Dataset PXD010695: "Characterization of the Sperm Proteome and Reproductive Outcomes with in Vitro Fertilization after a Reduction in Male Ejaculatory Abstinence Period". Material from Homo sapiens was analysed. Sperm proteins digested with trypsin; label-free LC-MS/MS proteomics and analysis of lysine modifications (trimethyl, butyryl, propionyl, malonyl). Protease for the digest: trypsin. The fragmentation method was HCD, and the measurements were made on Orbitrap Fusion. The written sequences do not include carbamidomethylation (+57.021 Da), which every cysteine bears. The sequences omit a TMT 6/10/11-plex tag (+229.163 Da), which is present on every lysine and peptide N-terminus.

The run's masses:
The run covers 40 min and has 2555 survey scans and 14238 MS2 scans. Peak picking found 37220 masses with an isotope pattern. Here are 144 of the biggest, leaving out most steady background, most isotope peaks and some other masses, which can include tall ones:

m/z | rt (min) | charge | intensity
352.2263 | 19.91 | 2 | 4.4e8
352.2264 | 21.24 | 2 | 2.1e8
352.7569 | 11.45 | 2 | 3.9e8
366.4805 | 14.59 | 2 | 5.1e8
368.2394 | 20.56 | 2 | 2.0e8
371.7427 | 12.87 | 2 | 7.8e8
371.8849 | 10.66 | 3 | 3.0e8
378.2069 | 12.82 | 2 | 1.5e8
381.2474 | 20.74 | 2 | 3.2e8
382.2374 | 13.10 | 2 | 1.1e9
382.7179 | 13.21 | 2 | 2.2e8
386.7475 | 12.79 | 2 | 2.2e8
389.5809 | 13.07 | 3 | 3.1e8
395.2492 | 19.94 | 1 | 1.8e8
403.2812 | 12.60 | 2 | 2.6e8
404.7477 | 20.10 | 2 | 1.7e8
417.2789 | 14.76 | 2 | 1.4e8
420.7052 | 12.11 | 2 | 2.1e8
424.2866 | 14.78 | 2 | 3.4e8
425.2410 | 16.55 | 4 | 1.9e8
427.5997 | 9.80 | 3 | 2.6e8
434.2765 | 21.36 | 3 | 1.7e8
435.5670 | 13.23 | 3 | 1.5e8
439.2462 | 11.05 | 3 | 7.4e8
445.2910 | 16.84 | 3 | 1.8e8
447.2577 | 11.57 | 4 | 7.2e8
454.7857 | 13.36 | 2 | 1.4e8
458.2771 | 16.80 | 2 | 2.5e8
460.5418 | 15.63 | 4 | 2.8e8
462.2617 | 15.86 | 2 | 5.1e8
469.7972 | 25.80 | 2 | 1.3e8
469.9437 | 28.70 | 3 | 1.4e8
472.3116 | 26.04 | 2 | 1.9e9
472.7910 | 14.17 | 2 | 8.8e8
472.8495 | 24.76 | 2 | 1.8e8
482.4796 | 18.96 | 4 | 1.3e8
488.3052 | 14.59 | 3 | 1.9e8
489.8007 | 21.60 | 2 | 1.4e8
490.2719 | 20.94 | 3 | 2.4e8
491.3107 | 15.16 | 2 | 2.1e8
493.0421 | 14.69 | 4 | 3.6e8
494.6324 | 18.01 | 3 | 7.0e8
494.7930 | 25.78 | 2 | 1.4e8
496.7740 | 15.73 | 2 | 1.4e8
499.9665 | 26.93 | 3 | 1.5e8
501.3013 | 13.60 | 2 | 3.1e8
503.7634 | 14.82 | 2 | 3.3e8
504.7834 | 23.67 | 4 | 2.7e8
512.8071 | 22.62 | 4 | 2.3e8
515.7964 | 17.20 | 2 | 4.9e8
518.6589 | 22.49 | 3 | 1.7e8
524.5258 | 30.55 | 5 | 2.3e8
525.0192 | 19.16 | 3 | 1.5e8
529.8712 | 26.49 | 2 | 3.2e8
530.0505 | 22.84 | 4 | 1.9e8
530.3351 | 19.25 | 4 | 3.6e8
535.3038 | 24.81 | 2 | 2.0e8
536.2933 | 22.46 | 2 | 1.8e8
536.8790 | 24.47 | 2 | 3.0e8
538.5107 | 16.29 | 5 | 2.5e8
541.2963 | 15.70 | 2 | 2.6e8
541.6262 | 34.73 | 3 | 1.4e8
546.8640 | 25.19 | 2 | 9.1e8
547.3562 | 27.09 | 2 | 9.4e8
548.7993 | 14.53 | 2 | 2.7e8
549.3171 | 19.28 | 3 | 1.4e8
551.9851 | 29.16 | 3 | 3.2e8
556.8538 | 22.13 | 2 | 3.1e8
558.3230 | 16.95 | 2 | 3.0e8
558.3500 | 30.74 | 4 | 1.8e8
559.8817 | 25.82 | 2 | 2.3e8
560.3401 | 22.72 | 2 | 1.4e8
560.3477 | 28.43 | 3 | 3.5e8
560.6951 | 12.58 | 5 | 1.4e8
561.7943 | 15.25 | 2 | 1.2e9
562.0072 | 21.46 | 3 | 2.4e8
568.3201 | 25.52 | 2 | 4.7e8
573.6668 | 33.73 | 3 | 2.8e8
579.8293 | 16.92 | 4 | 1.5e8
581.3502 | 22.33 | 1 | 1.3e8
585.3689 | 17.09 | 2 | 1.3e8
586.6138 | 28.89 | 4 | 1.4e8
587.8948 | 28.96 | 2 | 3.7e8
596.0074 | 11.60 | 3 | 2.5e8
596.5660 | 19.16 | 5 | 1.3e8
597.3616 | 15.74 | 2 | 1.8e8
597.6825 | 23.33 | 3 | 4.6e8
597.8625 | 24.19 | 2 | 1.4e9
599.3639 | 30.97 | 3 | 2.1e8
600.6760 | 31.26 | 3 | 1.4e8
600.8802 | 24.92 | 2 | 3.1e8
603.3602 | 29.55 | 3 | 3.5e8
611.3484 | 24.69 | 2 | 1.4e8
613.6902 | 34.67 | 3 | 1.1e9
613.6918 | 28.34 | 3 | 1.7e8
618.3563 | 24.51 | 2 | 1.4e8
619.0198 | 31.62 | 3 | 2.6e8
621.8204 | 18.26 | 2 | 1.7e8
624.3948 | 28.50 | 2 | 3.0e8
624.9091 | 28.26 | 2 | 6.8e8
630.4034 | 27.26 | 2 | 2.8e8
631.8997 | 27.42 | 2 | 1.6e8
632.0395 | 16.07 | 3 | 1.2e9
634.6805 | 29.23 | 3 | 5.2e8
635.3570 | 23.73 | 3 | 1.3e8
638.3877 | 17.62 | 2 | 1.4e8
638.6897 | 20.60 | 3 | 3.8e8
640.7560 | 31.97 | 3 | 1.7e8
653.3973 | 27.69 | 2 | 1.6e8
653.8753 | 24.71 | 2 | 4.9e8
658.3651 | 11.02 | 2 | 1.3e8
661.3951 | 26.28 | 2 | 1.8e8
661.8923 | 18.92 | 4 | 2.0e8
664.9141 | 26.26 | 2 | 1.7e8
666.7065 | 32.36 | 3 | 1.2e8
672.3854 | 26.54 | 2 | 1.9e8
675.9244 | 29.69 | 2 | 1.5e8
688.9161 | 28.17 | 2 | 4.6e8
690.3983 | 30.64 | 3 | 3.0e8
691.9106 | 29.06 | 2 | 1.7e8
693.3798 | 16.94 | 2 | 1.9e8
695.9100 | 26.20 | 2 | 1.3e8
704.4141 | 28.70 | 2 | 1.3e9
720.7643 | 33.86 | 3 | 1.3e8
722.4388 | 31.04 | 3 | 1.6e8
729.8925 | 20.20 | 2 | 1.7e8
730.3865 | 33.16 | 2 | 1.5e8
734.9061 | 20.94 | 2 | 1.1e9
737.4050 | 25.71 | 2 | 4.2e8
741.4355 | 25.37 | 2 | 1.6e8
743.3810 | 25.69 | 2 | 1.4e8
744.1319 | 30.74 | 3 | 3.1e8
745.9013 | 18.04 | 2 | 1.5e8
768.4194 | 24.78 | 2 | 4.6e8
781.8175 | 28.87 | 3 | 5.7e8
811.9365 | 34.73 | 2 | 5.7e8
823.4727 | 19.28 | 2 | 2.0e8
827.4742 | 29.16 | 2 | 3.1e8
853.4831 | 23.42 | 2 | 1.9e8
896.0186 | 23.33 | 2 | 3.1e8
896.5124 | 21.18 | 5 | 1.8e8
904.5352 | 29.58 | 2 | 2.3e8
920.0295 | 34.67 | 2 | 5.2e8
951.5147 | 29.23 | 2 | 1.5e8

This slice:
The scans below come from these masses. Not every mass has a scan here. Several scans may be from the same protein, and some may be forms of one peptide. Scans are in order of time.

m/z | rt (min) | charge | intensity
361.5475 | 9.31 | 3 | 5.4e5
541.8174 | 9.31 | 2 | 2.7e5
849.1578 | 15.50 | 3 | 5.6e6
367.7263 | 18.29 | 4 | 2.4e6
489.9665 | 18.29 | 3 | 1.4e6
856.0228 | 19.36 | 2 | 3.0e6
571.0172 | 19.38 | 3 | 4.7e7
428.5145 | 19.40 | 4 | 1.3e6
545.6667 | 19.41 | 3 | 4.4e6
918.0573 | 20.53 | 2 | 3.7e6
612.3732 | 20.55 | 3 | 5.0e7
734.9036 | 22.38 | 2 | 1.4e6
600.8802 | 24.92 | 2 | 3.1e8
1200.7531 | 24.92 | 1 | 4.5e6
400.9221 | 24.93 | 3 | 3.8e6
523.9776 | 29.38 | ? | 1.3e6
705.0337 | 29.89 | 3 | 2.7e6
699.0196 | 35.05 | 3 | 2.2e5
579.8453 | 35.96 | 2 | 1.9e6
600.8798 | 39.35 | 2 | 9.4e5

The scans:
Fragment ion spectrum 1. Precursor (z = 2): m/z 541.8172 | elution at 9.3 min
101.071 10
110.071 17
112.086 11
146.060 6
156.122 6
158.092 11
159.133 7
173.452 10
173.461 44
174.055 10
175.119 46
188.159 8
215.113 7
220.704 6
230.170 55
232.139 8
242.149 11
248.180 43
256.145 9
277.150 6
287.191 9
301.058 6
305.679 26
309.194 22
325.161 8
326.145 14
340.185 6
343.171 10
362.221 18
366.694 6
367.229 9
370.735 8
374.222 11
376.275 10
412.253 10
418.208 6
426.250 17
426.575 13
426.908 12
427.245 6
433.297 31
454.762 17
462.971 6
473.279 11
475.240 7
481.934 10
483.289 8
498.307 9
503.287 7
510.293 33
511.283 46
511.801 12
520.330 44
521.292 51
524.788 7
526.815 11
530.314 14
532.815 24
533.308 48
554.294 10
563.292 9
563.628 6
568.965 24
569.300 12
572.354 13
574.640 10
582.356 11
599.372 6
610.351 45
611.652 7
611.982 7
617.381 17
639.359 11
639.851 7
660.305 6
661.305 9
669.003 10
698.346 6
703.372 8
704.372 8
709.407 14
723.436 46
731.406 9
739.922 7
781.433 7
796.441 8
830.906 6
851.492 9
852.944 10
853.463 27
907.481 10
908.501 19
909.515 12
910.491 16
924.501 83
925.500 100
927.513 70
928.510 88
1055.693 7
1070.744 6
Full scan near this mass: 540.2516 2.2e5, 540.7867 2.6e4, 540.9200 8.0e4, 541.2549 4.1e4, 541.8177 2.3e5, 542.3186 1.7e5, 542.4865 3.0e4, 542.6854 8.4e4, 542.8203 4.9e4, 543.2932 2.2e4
Best hit: GSHVLQGR [99%]
Source protein: Zinc-alpha-2-glycoprotein (AZGP1, P25311)
Interpreted peaks: cleaved tag 230.170 | precursor-NH3++ 533.308 | b5 723.436 | b3 511.283 | y1 175.119 | b4 610.351 | b4++ 305.679 | precursor-H2O++ 532.815 | b7 908.501 | b5++ 362.221 | b6++ 426.250 | immonium H 110.071 | b7++ 454.762 | y6 709.407 | y5 572.354 | y4 473.279 | b2 374.222 | a4 582.356 | immonium R-NH3 112.086 | y1-NH3 158.092 | y3-NH3 343.171 | immonium Q 101.071 | b6 851.492 | b1 287.191 | a3 483.289 | y7 796.441 | y2 232.139 | y2-NH3 215.113

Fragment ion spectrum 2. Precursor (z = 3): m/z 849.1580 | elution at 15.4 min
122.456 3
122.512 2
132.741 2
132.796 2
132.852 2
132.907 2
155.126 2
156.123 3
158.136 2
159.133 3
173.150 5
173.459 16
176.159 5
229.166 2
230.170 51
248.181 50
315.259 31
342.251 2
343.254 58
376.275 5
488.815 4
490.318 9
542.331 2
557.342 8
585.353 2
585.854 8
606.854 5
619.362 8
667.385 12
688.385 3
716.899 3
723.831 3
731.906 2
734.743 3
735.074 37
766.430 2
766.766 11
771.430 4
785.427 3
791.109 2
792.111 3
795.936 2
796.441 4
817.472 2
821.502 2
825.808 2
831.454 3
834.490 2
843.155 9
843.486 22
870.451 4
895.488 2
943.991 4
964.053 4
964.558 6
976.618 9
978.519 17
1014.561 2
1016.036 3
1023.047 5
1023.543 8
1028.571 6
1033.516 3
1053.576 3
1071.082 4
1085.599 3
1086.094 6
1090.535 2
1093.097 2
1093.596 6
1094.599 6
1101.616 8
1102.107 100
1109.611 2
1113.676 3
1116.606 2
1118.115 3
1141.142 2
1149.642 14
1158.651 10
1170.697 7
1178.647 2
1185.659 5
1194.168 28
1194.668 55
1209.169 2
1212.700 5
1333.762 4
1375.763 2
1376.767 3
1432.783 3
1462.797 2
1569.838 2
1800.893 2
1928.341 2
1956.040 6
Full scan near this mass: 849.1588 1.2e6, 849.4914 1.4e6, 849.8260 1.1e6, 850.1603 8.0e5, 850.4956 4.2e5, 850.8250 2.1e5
Best hit: N[Deamidated]M[Oxidation]QKEAIAAHKENK [35%]; NM[Oxidation]Q[Deamidated]KEAIAAHKENK [15%]
The site of the modification is ambiguous.
Source protein: E3 ubiquitin-protein ligase TRIM69 (TRIM69, Q86WT6), if the peptide is right
Interpreted peaks, assuming the first: cleaved tag 230.170 | precursor-NH3+++ 843.486 | y4 976.618 | y2 490.318 | precursor-H2O+++ 843.155 | y3 619.362 | y5++ 557.342 | b11++ iso1 964.558 | b12++ 1028.571 | b13++ iso1 1086.094 | y1 376.275 | b11++ 964.053 | y4++ 488.815 | b9++ 716.899 | b9 1432.783 | b10++ 785.427 | y5 1113.676 | b13++ 1085.599 | b10 1569.838

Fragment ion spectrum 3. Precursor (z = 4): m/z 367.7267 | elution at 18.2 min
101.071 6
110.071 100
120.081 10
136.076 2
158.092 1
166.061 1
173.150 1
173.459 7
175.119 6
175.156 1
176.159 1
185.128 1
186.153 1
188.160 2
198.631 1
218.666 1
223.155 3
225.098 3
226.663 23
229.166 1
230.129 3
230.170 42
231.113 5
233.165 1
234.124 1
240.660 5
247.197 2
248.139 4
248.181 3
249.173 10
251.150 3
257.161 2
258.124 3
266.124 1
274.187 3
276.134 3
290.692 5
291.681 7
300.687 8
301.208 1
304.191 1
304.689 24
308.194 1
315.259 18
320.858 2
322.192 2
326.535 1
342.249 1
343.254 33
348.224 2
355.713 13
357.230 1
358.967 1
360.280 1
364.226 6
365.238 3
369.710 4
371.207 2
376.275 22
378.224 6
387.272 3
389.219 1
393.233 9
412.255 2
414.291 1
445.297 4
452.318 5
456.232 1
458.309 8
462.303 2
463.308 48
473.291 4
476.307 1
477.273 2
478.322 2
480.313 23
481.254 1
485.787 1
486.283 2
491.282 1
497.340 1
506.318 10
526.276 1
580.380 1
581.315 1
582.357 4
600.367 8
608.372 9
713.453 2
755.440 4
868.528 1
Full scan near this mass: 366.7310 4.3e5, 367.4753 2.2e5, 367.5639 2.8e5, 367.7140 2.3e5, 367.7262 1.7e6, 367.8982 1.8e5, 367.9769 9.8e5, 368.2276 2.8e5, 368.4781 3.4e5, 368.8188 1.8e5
Best hit: LHQFLHSK [99%]
Source protein: E3 ubiquitin-protein ligase TRIM69 (TRIM69, Q86WT6)
Interpreted peaks: immonium H 110.071 | y2 463.308 | cleaved tag 230.170 | b1 343.254 | b3++ 304.689 | b2 480.313 | y1 376.275 | a1 315.259 | immonium F 120.081 | b3 608.372 | y3 600.367 | y3++ 300.687 | y3-H2O++ 291.681 | b4++ 378.224 | immonium Q 101.071 | b2++ 240.660 | a2 452.318 | b4 755.440 | QF-CO internal 248.139 | y2-H2O 445.297 | y3-H2O 582.357 | b4-NH3++ 369.710 | LH internal 251.150 | HS internal 225.098 | QF internal 276.134 | y2-H2O++ 223.155 | y4-H2O++ 348.224 | y4 713.453 | y6-NH3++ 486.283 | b2-H2O 462.303 | y4++ 357.230 | b5 868.528 | y6-H2O++ 485.787 | HQFL internal 526.276 | QFL internal 389.219 | a3 580.380 | HQ internal 266.124

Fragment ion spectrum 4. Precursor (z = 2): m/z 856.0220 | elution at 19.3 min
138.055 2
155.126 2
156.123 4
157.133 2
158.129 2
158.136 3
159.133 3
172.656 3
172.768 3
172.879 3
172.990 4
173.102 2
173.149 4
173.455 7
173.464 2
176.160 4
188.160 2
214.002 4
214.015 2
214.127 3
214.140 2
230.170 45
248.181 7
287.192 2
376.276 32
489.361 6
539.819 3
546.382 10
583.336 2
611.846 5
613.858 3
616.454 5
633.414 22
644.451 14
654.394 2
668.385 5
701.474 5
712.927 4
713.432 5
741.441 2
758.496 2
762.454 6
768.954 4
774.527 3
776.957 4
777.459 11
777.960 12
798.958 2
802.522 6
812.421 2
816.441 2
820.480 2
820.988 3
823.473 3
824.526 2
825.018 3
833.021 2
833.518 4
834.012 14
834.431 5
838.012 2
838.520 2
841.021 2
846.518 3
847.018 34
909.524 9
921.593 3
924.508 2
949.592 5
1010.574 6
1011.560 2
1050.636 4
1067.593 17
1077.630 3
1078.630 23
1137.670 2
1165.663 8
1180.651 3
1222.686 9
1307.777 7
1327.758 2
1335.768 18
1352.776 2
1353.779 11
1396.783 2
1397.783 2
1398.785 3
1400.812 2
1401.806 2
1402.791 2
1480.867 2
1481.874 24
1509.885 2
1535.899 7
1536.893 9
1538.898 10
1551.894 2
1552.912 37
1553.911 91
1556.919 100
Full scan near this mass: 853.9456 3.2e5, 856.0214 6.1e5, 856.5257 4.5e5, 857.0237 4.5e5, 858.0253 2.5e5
Best hit: GKGTFESGLK [99%]
Source protein: Succinate--CoA ligase [ADP-forming] subunit beta, mitochondrial (SUCLA2, Q9P2R7)
Interpreted peaks: cleaved tag 230.170 | precursor-H2O++ 847.018 | y1 376.276 | b6 1078.630 | y4 633.414 | b9 1335.768 | y8 1067.593 | b2 644.451 | y3 546.382 | b8 1222.686 | y6 909.524 | b7 1165.663 | a9 1307.777 | y7 1010.574 | y5 762.454 | b4 802.522 | y2 489.361 | b5 949.592 | b8++ 611.846 | b3 701.474 | a2 616.454 | y9++ iso1 713.432 | b9++ 668.385 | a6 1050.636 | y9++ 712.927 | a5 921.593 | b6++ 539.819 | a4 774.527 | a7 1137.670 | b1 287.192 | b7++ 583.336

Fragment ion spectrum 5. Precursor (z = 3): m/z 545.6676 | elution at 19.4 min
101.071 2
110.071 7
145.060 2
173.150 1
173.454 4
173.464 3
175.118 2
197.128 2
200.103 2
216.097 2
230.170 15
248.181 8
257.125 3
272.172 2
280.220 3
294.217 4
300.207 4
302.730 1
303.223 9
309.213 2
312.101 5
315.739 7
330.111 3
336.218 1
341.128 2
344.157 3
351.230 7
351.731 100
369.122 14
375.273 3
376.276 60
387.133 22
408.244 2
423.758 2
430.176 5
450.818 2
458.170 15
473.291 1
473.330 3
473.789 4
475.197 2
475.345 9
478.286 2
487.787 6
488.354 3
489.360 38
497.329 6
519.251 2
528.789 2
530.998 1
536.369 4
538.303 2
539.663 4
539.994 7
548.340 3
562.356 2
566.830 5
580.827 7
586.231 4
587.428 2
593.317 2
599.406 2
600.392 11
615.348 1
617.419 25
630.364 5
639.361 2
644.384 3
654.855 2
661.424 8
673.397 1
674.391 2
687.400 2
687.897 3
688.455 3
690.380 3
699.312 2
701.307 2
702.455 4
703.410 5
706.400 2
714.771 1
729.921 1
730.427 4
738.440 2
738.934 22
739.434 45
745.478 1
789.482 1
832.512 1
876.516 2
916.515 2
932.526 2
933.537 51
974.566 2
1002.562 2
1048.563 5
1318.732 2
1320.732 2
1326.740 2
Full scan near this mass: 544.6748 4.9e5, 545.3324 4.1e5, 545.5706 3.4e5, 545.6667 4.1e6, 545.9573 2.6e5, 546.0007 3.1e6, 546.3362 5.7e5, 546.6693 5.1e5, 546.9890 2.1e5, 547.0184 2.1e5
Best hit: KN[Deamidated]GSQWVK [99%]
Source protein: Actin-related protein 2/3 complex subunit 1A (ARPC1A, Q92747)
Interpreted peaks: b2++ 351.731 | y1 376.276 | y6 933.537 | cleaved tag 230.170 | y2 475.345 | y3 661.424 | precursor-NH3+++ 539.994 | b6++ 580.827 | b5++ 487.787 | b7++ 630.364 | y7 1048.563 | precursor-H2O+++ 539.663 | b1++ 294.217 | b2 702.455 | immonium Q 101.071 | b4++ 423.758 | b1 587.428 | y6-NH3 916.515 | b5 974.566 | y5 876.516 | SQ internal 216.097 | GS internal 145.060 | y4 789.482

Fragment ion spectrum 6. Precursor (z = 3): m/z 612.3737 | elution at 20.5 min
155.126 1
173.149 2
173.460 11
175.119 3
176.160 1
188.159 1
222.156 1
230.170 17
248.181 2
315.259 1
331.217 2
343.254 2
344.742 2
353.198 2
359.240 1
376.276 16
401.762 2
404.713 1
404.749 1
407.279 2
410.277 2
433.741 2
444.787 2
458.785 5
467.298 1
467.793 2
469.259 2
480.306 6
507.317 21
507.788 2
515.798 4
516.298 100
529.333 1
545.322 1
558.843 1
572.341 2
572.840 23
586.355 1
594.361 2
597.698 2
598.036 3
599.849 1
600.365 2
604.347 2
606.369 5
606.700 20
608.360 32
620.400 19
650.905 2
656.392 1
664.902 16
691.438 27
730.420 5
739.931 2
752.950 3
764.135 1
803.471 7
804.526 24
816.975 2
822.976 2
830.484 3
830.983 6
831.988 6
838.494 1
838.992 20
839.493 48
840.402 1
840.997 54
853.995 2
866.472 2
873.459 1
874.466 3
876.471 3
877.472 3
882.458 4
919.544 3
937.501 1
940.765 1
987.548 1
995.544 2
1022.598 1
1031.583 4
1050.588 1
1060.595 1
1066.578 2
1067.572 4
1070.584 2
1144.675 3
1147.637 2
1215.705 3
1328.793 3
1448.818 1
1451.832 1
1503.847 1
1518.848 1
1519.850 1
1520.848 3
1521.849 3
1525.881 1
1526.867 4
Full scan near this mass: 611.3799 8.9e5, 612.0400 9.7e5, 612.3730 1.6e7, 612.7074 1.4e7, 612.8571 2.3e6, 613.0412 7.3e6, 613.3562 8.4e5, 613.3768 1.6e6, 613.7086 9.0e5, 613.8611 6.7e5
Best hit: TKNNDIALMK [99%]
Source protein: Transmembrane protease serine 2 (TMPRSS2, O15393)
Interpreted peaks: b5++ 516.298 | b7++ 608.360 | y4 691.438 | y5 804.526 | b6++ 572.840 | y2 507.317 | precursor-NH3+++ 606.700 | y3 620.400 | cleaved tag 230.170 | b8++ 664.902 | y1 376.276 | precursor-H2O+++ 606.369 | b4++ 458.785 | b9++ 730.420 | b5 1031.583 | b7 1215.705 | y6 919.544 | y9++ 752.950 | b8 1328.793 | b6 1144.675 | b1 331.217 | y8 1147.637 | b2++ 344.742 | b5-NH3++ 507.788 | b3++ 401.762 | b8-NH3++ 656.392 | b7-NH3++ 599.849 | KNN internal 586.355

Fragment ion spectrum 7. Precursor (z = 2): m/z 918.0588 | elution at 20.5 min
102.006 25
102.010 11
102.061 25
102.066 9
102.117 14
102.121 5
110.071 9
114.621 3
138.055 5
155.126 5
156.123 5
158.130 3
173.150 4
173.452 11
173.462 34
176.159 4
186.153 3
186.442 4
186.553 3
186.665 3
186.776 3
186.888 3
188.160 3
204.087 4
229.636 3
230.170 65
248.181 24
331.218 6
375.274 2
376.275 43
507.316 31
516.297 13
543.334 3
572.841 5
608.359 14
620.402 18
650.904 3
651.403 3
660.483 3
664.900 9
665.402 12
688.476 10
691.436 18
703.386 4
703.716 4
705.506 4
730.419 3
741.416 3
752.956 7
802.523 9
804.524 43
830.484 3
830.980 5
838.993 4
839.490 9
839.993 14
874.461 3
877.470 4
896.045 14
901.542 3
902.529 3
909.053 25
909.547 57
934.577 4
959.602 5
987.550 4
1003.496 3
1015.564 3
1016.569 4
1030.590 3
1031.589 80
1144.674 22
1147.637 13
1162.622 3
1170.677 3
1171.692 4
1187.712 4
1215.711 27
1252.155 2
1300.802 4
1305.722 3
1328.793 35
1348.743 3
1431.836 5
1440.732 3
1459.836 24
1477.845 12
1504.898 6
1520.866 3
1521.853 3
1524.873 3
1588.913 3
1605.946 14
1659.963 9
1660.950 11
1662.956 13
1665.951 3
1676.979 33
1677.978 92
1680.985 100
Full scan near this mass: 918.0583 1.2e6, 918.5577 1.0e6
Same neutral mass as scan 6, in a different charge state and at about the same time. Recurring here: that scan's b9++, y1, y2, y3, y4, y5, y8 and y9++.
Best hit: TKNNDIALMK [99%]
Source protein: Transmembrane protease serine 2 (TMPRSS2, O15393)
Interpreted peaks: b5 1031.589 | cleaved tag 230.170 | precursor-NH3++ 909.547 | y1 376.275 | y5 804.524 | b8 1328.793 | y2 507.316 | b7 1215.711 | precursor-H2O++ 909.053 | b9 1459.836 | b6 1144.674 | y3 620.402 | y4 691.436 | b7++ 608.359 | y8 1147.637 | b5++ 516.297 | b8++ iso1 665.402 | b2 688.476 | b8++ 664.900 | b3 802.523 | y9++ 752.956 | y9 1504.898 | b1 331.218 | a9 1431.836 | b6++ 572.841 | a8 1300.802 | y7-NH3 1016.569 | a7 1187.712 | a2 660.483 | y6-NH3 902.529 | b9++ 730.419 | y6-H2O 901.542

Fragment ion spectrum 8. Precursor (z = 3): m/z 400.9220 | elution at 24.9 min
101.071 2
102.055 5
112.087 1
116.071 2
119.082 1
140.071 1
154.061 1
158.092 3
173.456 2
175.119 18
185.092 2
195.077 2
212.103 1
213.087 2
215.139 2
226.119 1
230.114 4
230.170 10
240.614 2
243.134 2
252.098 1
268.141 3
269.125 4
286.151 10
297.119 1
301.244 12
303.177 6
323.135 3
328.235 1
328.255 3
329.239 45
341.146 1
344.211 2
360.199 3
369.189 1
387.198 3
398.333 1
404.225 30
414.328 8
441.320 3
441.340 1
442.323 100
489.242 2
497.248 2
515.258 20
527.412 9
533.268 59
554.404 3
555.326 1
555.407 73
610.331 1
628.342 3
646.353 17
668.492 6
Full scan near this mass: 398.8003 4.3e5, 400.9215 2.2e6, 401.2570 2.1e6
Best hit: VLLIETQR [99%]
Source protein: Transmembrane protease serine 2 (TMPRSS2, O15393)
Interpreted peaks: b2 442.323 | b3 555.407 | y4 533.268 | b1 329.239 | y3 404.225 | y4-H2O 515.258 | y1 175.119 | y5 646.353 | a1 301.244 | y2-NH3 286.151 | cleaved tag 230.170 | a3 527.412 | a2 414.328 | y2 303.177 | b4 668.492 | immonium E 102.055 | TQ internal 230.114 | y1-NH3 158.092 | y3-NH3 387.198 | y5-H2O 628.342 | IE-CO internal 215.139 | immonium Q 101.071 | IE internal 243.134 | immonium R-NH3 112.087 | TQ-H2O internal 212.103

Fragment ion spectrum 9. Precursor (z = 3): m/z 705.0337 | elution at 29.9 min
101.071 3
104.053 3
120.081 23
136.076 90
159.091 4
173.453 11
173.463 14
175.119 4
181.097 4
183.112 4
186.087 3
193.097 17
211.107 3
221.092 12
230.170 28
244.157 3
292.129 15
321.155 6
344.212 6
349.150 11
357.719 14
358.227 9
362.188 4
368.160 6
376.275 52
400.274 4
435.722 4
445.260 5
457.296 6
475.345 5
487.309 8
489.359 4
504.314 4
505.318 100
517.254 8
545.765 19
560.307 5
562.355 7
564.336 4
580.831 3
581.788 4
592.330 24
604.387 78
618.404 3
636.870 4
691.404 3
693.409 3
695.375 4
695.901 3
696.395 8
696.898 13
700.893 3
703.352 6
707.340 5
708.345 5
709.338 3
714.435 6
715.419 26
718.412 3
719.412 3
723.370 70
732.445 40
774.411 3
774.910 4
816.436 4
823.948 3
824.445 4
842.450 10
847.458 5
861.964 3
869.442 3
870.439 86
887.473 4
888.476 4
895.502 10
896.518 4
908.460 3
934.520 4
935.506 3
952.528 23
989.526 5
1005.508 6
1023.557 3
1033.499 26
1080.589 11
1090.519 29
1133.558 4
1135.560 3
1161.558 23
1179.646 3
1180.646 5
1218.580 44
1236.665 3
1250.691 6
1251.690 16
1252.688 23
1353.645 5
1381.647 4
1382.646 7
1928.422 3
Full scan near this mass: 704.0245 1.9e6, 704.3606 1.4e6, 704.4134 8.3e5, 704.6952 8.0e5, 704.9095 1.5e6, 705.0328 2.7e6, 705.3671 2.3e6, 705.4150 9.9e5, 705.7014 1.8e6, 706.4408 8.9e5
Best hit: QSFMFYGAGYQVEK [99%]
Source protein: Transmembrane protease serine 2 (TMPRSS2, O15393)
Interpreted peaks: y2 505.318 | immonium Y 136.076 | b5 870.439 | y3 604.387 | b4 723.370 | y1 376.275 | b9 1218.580 | y4 732.445 | b7 1090.519 | cleaved tag 230.170 | y4-NH3 715.419 | b6 1033.499 | b3 592.330 | y6 952.528 | b8 1161.558 | immonium F 120.081 | YG-CO internal 193.097 | YQ internal 292.129 | y4-H2O++ 357.719 | YG internal 221.092 | y8 1080.589 | GYQ internal 349.150 | y5 895.502 | b1 358.227 | y2-H2O 487.309 | b10 iso1 1382.646 | a6 1005.508 | FYG internal 368.160 | y4-H2O 714.435 | a10 1353.645 | b2 445.260 | a8 1133.558 | b10 1381.647 | a4 695.375 | y6-H2O 934.520 | a3 564.336 | immonium Q 101.071 | immonium M 104.053 | y2-H2O++ 244.157 | y6-NH3 935.506 | y7 1023.557 | GAG internal 186.087
Likely co-fragmented peptide: AVCM[Oxidation]LSNTTAIAEAWAR [z=3] - y1 175.119 | b2 400.274 | b3 560.307 | y6 703.352 | b4 707.340 | y7 816.436 | y8 887.473

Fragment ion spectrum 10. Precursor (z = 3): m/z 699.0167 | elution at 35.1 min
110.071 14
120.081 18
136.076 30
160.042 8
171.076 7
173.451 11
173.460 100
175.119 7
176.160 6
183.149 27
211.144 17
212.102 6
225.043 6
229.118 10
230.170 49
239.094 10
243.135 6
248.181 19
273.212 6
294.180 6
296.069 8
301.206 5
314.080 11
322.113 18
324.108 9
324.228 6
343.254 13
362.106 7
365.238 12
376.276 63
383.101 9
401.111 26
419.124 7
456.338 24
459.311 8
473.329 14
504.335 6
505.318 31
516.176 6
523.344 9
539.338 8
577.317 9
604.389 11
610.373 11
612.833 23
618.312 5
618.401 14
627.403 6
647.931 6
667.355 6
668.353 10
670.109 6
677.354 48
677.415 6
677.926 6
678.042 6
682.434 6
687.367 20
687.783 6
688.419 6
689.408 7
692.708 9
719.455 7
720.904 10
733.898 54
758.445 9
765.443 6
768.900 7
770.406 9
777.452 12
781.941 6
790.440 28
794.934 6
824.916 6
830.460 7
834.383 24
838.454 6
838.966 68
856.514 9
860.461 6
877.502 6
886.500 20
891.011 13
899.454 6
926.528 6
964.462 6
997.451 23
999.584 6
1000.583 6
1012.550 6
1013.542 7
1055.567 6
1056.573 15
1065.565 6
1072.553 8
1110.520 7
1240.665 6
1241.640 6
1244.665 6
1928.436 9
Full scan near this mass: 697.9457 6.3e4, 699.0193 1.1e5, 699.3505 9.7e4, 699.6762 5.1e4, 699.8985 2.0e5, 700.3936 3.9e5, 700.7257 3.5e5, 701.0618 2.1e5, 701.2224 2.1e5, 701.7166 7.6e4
Best hit: unassigned

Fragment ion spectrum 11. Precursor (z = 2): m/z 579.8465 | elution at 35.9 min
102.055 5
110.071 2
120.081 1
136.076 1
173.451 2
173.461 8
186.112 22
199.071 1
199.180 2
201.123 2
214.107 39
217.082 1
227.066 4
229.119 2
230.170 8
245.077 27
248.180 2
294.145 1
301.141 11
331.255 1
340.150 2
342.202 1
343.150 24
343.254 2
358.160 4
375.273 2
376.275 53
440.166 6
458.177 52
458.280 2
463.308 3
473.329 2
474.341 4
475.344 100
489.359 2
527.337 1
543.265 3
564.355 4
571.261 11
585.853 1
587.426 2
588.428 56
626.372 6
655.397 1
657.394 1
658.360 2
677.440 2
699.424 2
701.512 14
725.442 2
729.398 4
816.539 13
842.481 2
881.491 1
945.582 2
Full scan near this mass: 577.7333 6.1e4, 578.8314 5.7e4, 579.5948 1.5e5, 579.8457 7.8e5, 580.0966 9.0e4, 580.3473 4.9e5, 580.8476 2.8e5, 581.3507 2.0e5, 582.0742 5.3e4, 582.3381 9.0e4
Best hit: unidentified

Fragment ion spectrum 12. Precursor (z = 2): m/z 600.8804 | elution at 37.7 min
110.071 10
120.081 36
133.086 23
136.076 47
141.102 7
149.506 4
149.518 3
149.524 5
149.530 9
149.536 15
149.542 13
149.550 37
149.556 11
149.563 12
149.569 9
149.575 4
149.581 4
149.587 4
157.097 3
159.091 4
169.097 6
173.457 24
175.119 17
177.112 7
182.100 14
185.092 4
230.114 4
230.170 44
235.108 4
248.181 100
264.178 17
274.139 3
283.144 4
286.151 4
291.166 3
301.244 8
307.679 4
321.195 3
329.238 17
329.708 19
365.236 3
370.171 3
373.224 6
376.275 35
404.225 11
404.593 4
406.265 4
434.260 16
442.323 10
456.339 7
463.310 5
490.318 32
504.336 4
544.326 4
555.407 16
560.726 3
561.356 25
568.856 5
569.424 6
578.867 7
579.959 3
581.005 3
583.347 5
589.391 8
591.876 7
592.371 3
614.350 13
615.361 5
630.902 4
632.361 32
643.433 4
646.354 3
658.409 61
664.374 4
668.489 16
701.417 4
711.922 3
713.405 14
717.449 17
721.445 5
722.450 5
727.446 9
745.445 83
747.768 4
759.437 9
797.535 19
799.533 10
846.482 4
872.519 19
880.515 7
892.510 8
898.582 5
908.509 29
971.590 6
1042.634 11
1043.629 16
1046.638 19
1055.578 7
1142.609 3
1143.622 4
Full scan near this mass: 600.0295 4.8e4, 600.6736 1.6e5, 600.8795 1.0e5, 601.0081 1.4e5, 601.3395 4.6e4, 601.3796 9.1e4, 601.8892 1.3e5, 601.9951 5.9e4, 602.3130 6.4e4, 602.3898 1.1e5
Same neutral mass as scan 8, at another charge, but 13 min later. Shared peaks include scan 8's b1, b2, b3, b4, y1, y3 and y5.
Best hit: VLLIETQR [90%]
Source protein: Transmembrane protease serine 2 (TMPRSS2, O15393)
Interpreted peaks: cleaved tag 230.170 | b5 797.535 | y7 872.519 | y1 175.119 | b1 329.238 | b4 668.489 | b3 555.407 | y3 404.225 | b2 442.323 | y6 759.437 | a1 301.244 | precursor-H2O++ 591.876 | b6 898.582 | y2-NH3 286.151 | precursor-NH3++ 592.371 | y5 646.354
Likely co-fragmented peptide: GFPTIYFSPANK [z=3] - y1 376.275 | b2 434.260 | y2 490.318 | y3 561.356 | b4 632.361 | y4 658.409 | b5 745.445 | y6 892.510 | b6 908.509 | b7 1055.578 | b8 1142.609

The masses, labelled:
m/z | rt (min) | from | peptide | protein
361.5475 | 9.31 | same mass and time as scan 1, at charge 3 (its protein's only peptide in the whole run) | GSHVLQGR | AZGP1 (rests on one peptide)
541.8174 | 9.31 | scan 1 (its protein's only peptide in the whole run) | GSHVLQGR | AZGP1 (rests on one peptide)
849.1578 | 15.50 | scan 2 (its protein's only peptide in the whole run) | N[Deamidated]M[Oxidation]QKEAIAAHKENK (only a guess) | TRIM69, if the peptide is right (rests on one peptide)
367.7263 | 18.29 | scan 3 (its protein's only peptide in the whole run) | LHQFLHSK | TRIM69 (rests on one peptide)
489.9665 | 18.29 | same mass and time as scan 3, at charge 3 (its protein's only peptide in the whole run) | LHQFLHSK | TRIM69 (rests on one peptide)
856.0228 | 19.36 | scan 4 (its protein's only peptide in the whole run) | GKGTFESGLK | SUCLA2 (rests on one peptide)
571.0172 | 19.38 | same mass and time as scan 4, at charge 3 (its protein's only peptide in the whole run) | GKGTFESGLK | SUCLA2 (rests on one peptide)
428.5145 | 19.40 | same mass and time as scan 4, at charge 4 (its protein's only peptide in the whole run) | GKGTFESGLK | SUCLA2 (rests on one peptide)
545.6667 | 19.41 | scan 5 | KN[Deamidated]GSQWVK | ARPC1A
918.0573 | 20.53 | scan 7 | TKNNDIALMK | TMPRSS2
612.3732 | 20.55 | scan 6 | TKNNDIALMK | TMPRSS2
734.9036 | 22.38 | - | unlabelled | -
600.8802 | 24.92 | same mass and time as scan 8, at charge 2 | VLLIETQR | TMPRSS2
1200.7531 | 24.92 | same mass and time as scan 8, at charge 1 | VLLIETQR | TMPRSS2
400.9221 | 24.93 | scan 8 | VLLIETQR | TMPRSS2
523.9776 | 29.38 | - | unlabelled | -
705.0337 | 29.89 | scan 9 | QSFMFYGAGYQVEK | TMPRSS2
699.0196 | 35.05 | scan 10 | unlabelled | -
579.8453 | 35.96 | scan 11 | unlabelled | -
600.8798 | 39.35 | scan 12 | VLLIETQR | TMPRSS2

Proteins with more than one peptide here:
- Scans 6, 7, 8, 9 and 12: 3 peptides of Transmembrane protease serine 2 (TMPRSS2, O15393). These scans cover residues 317-330, 341-350 and 402-409 of its 492 residues.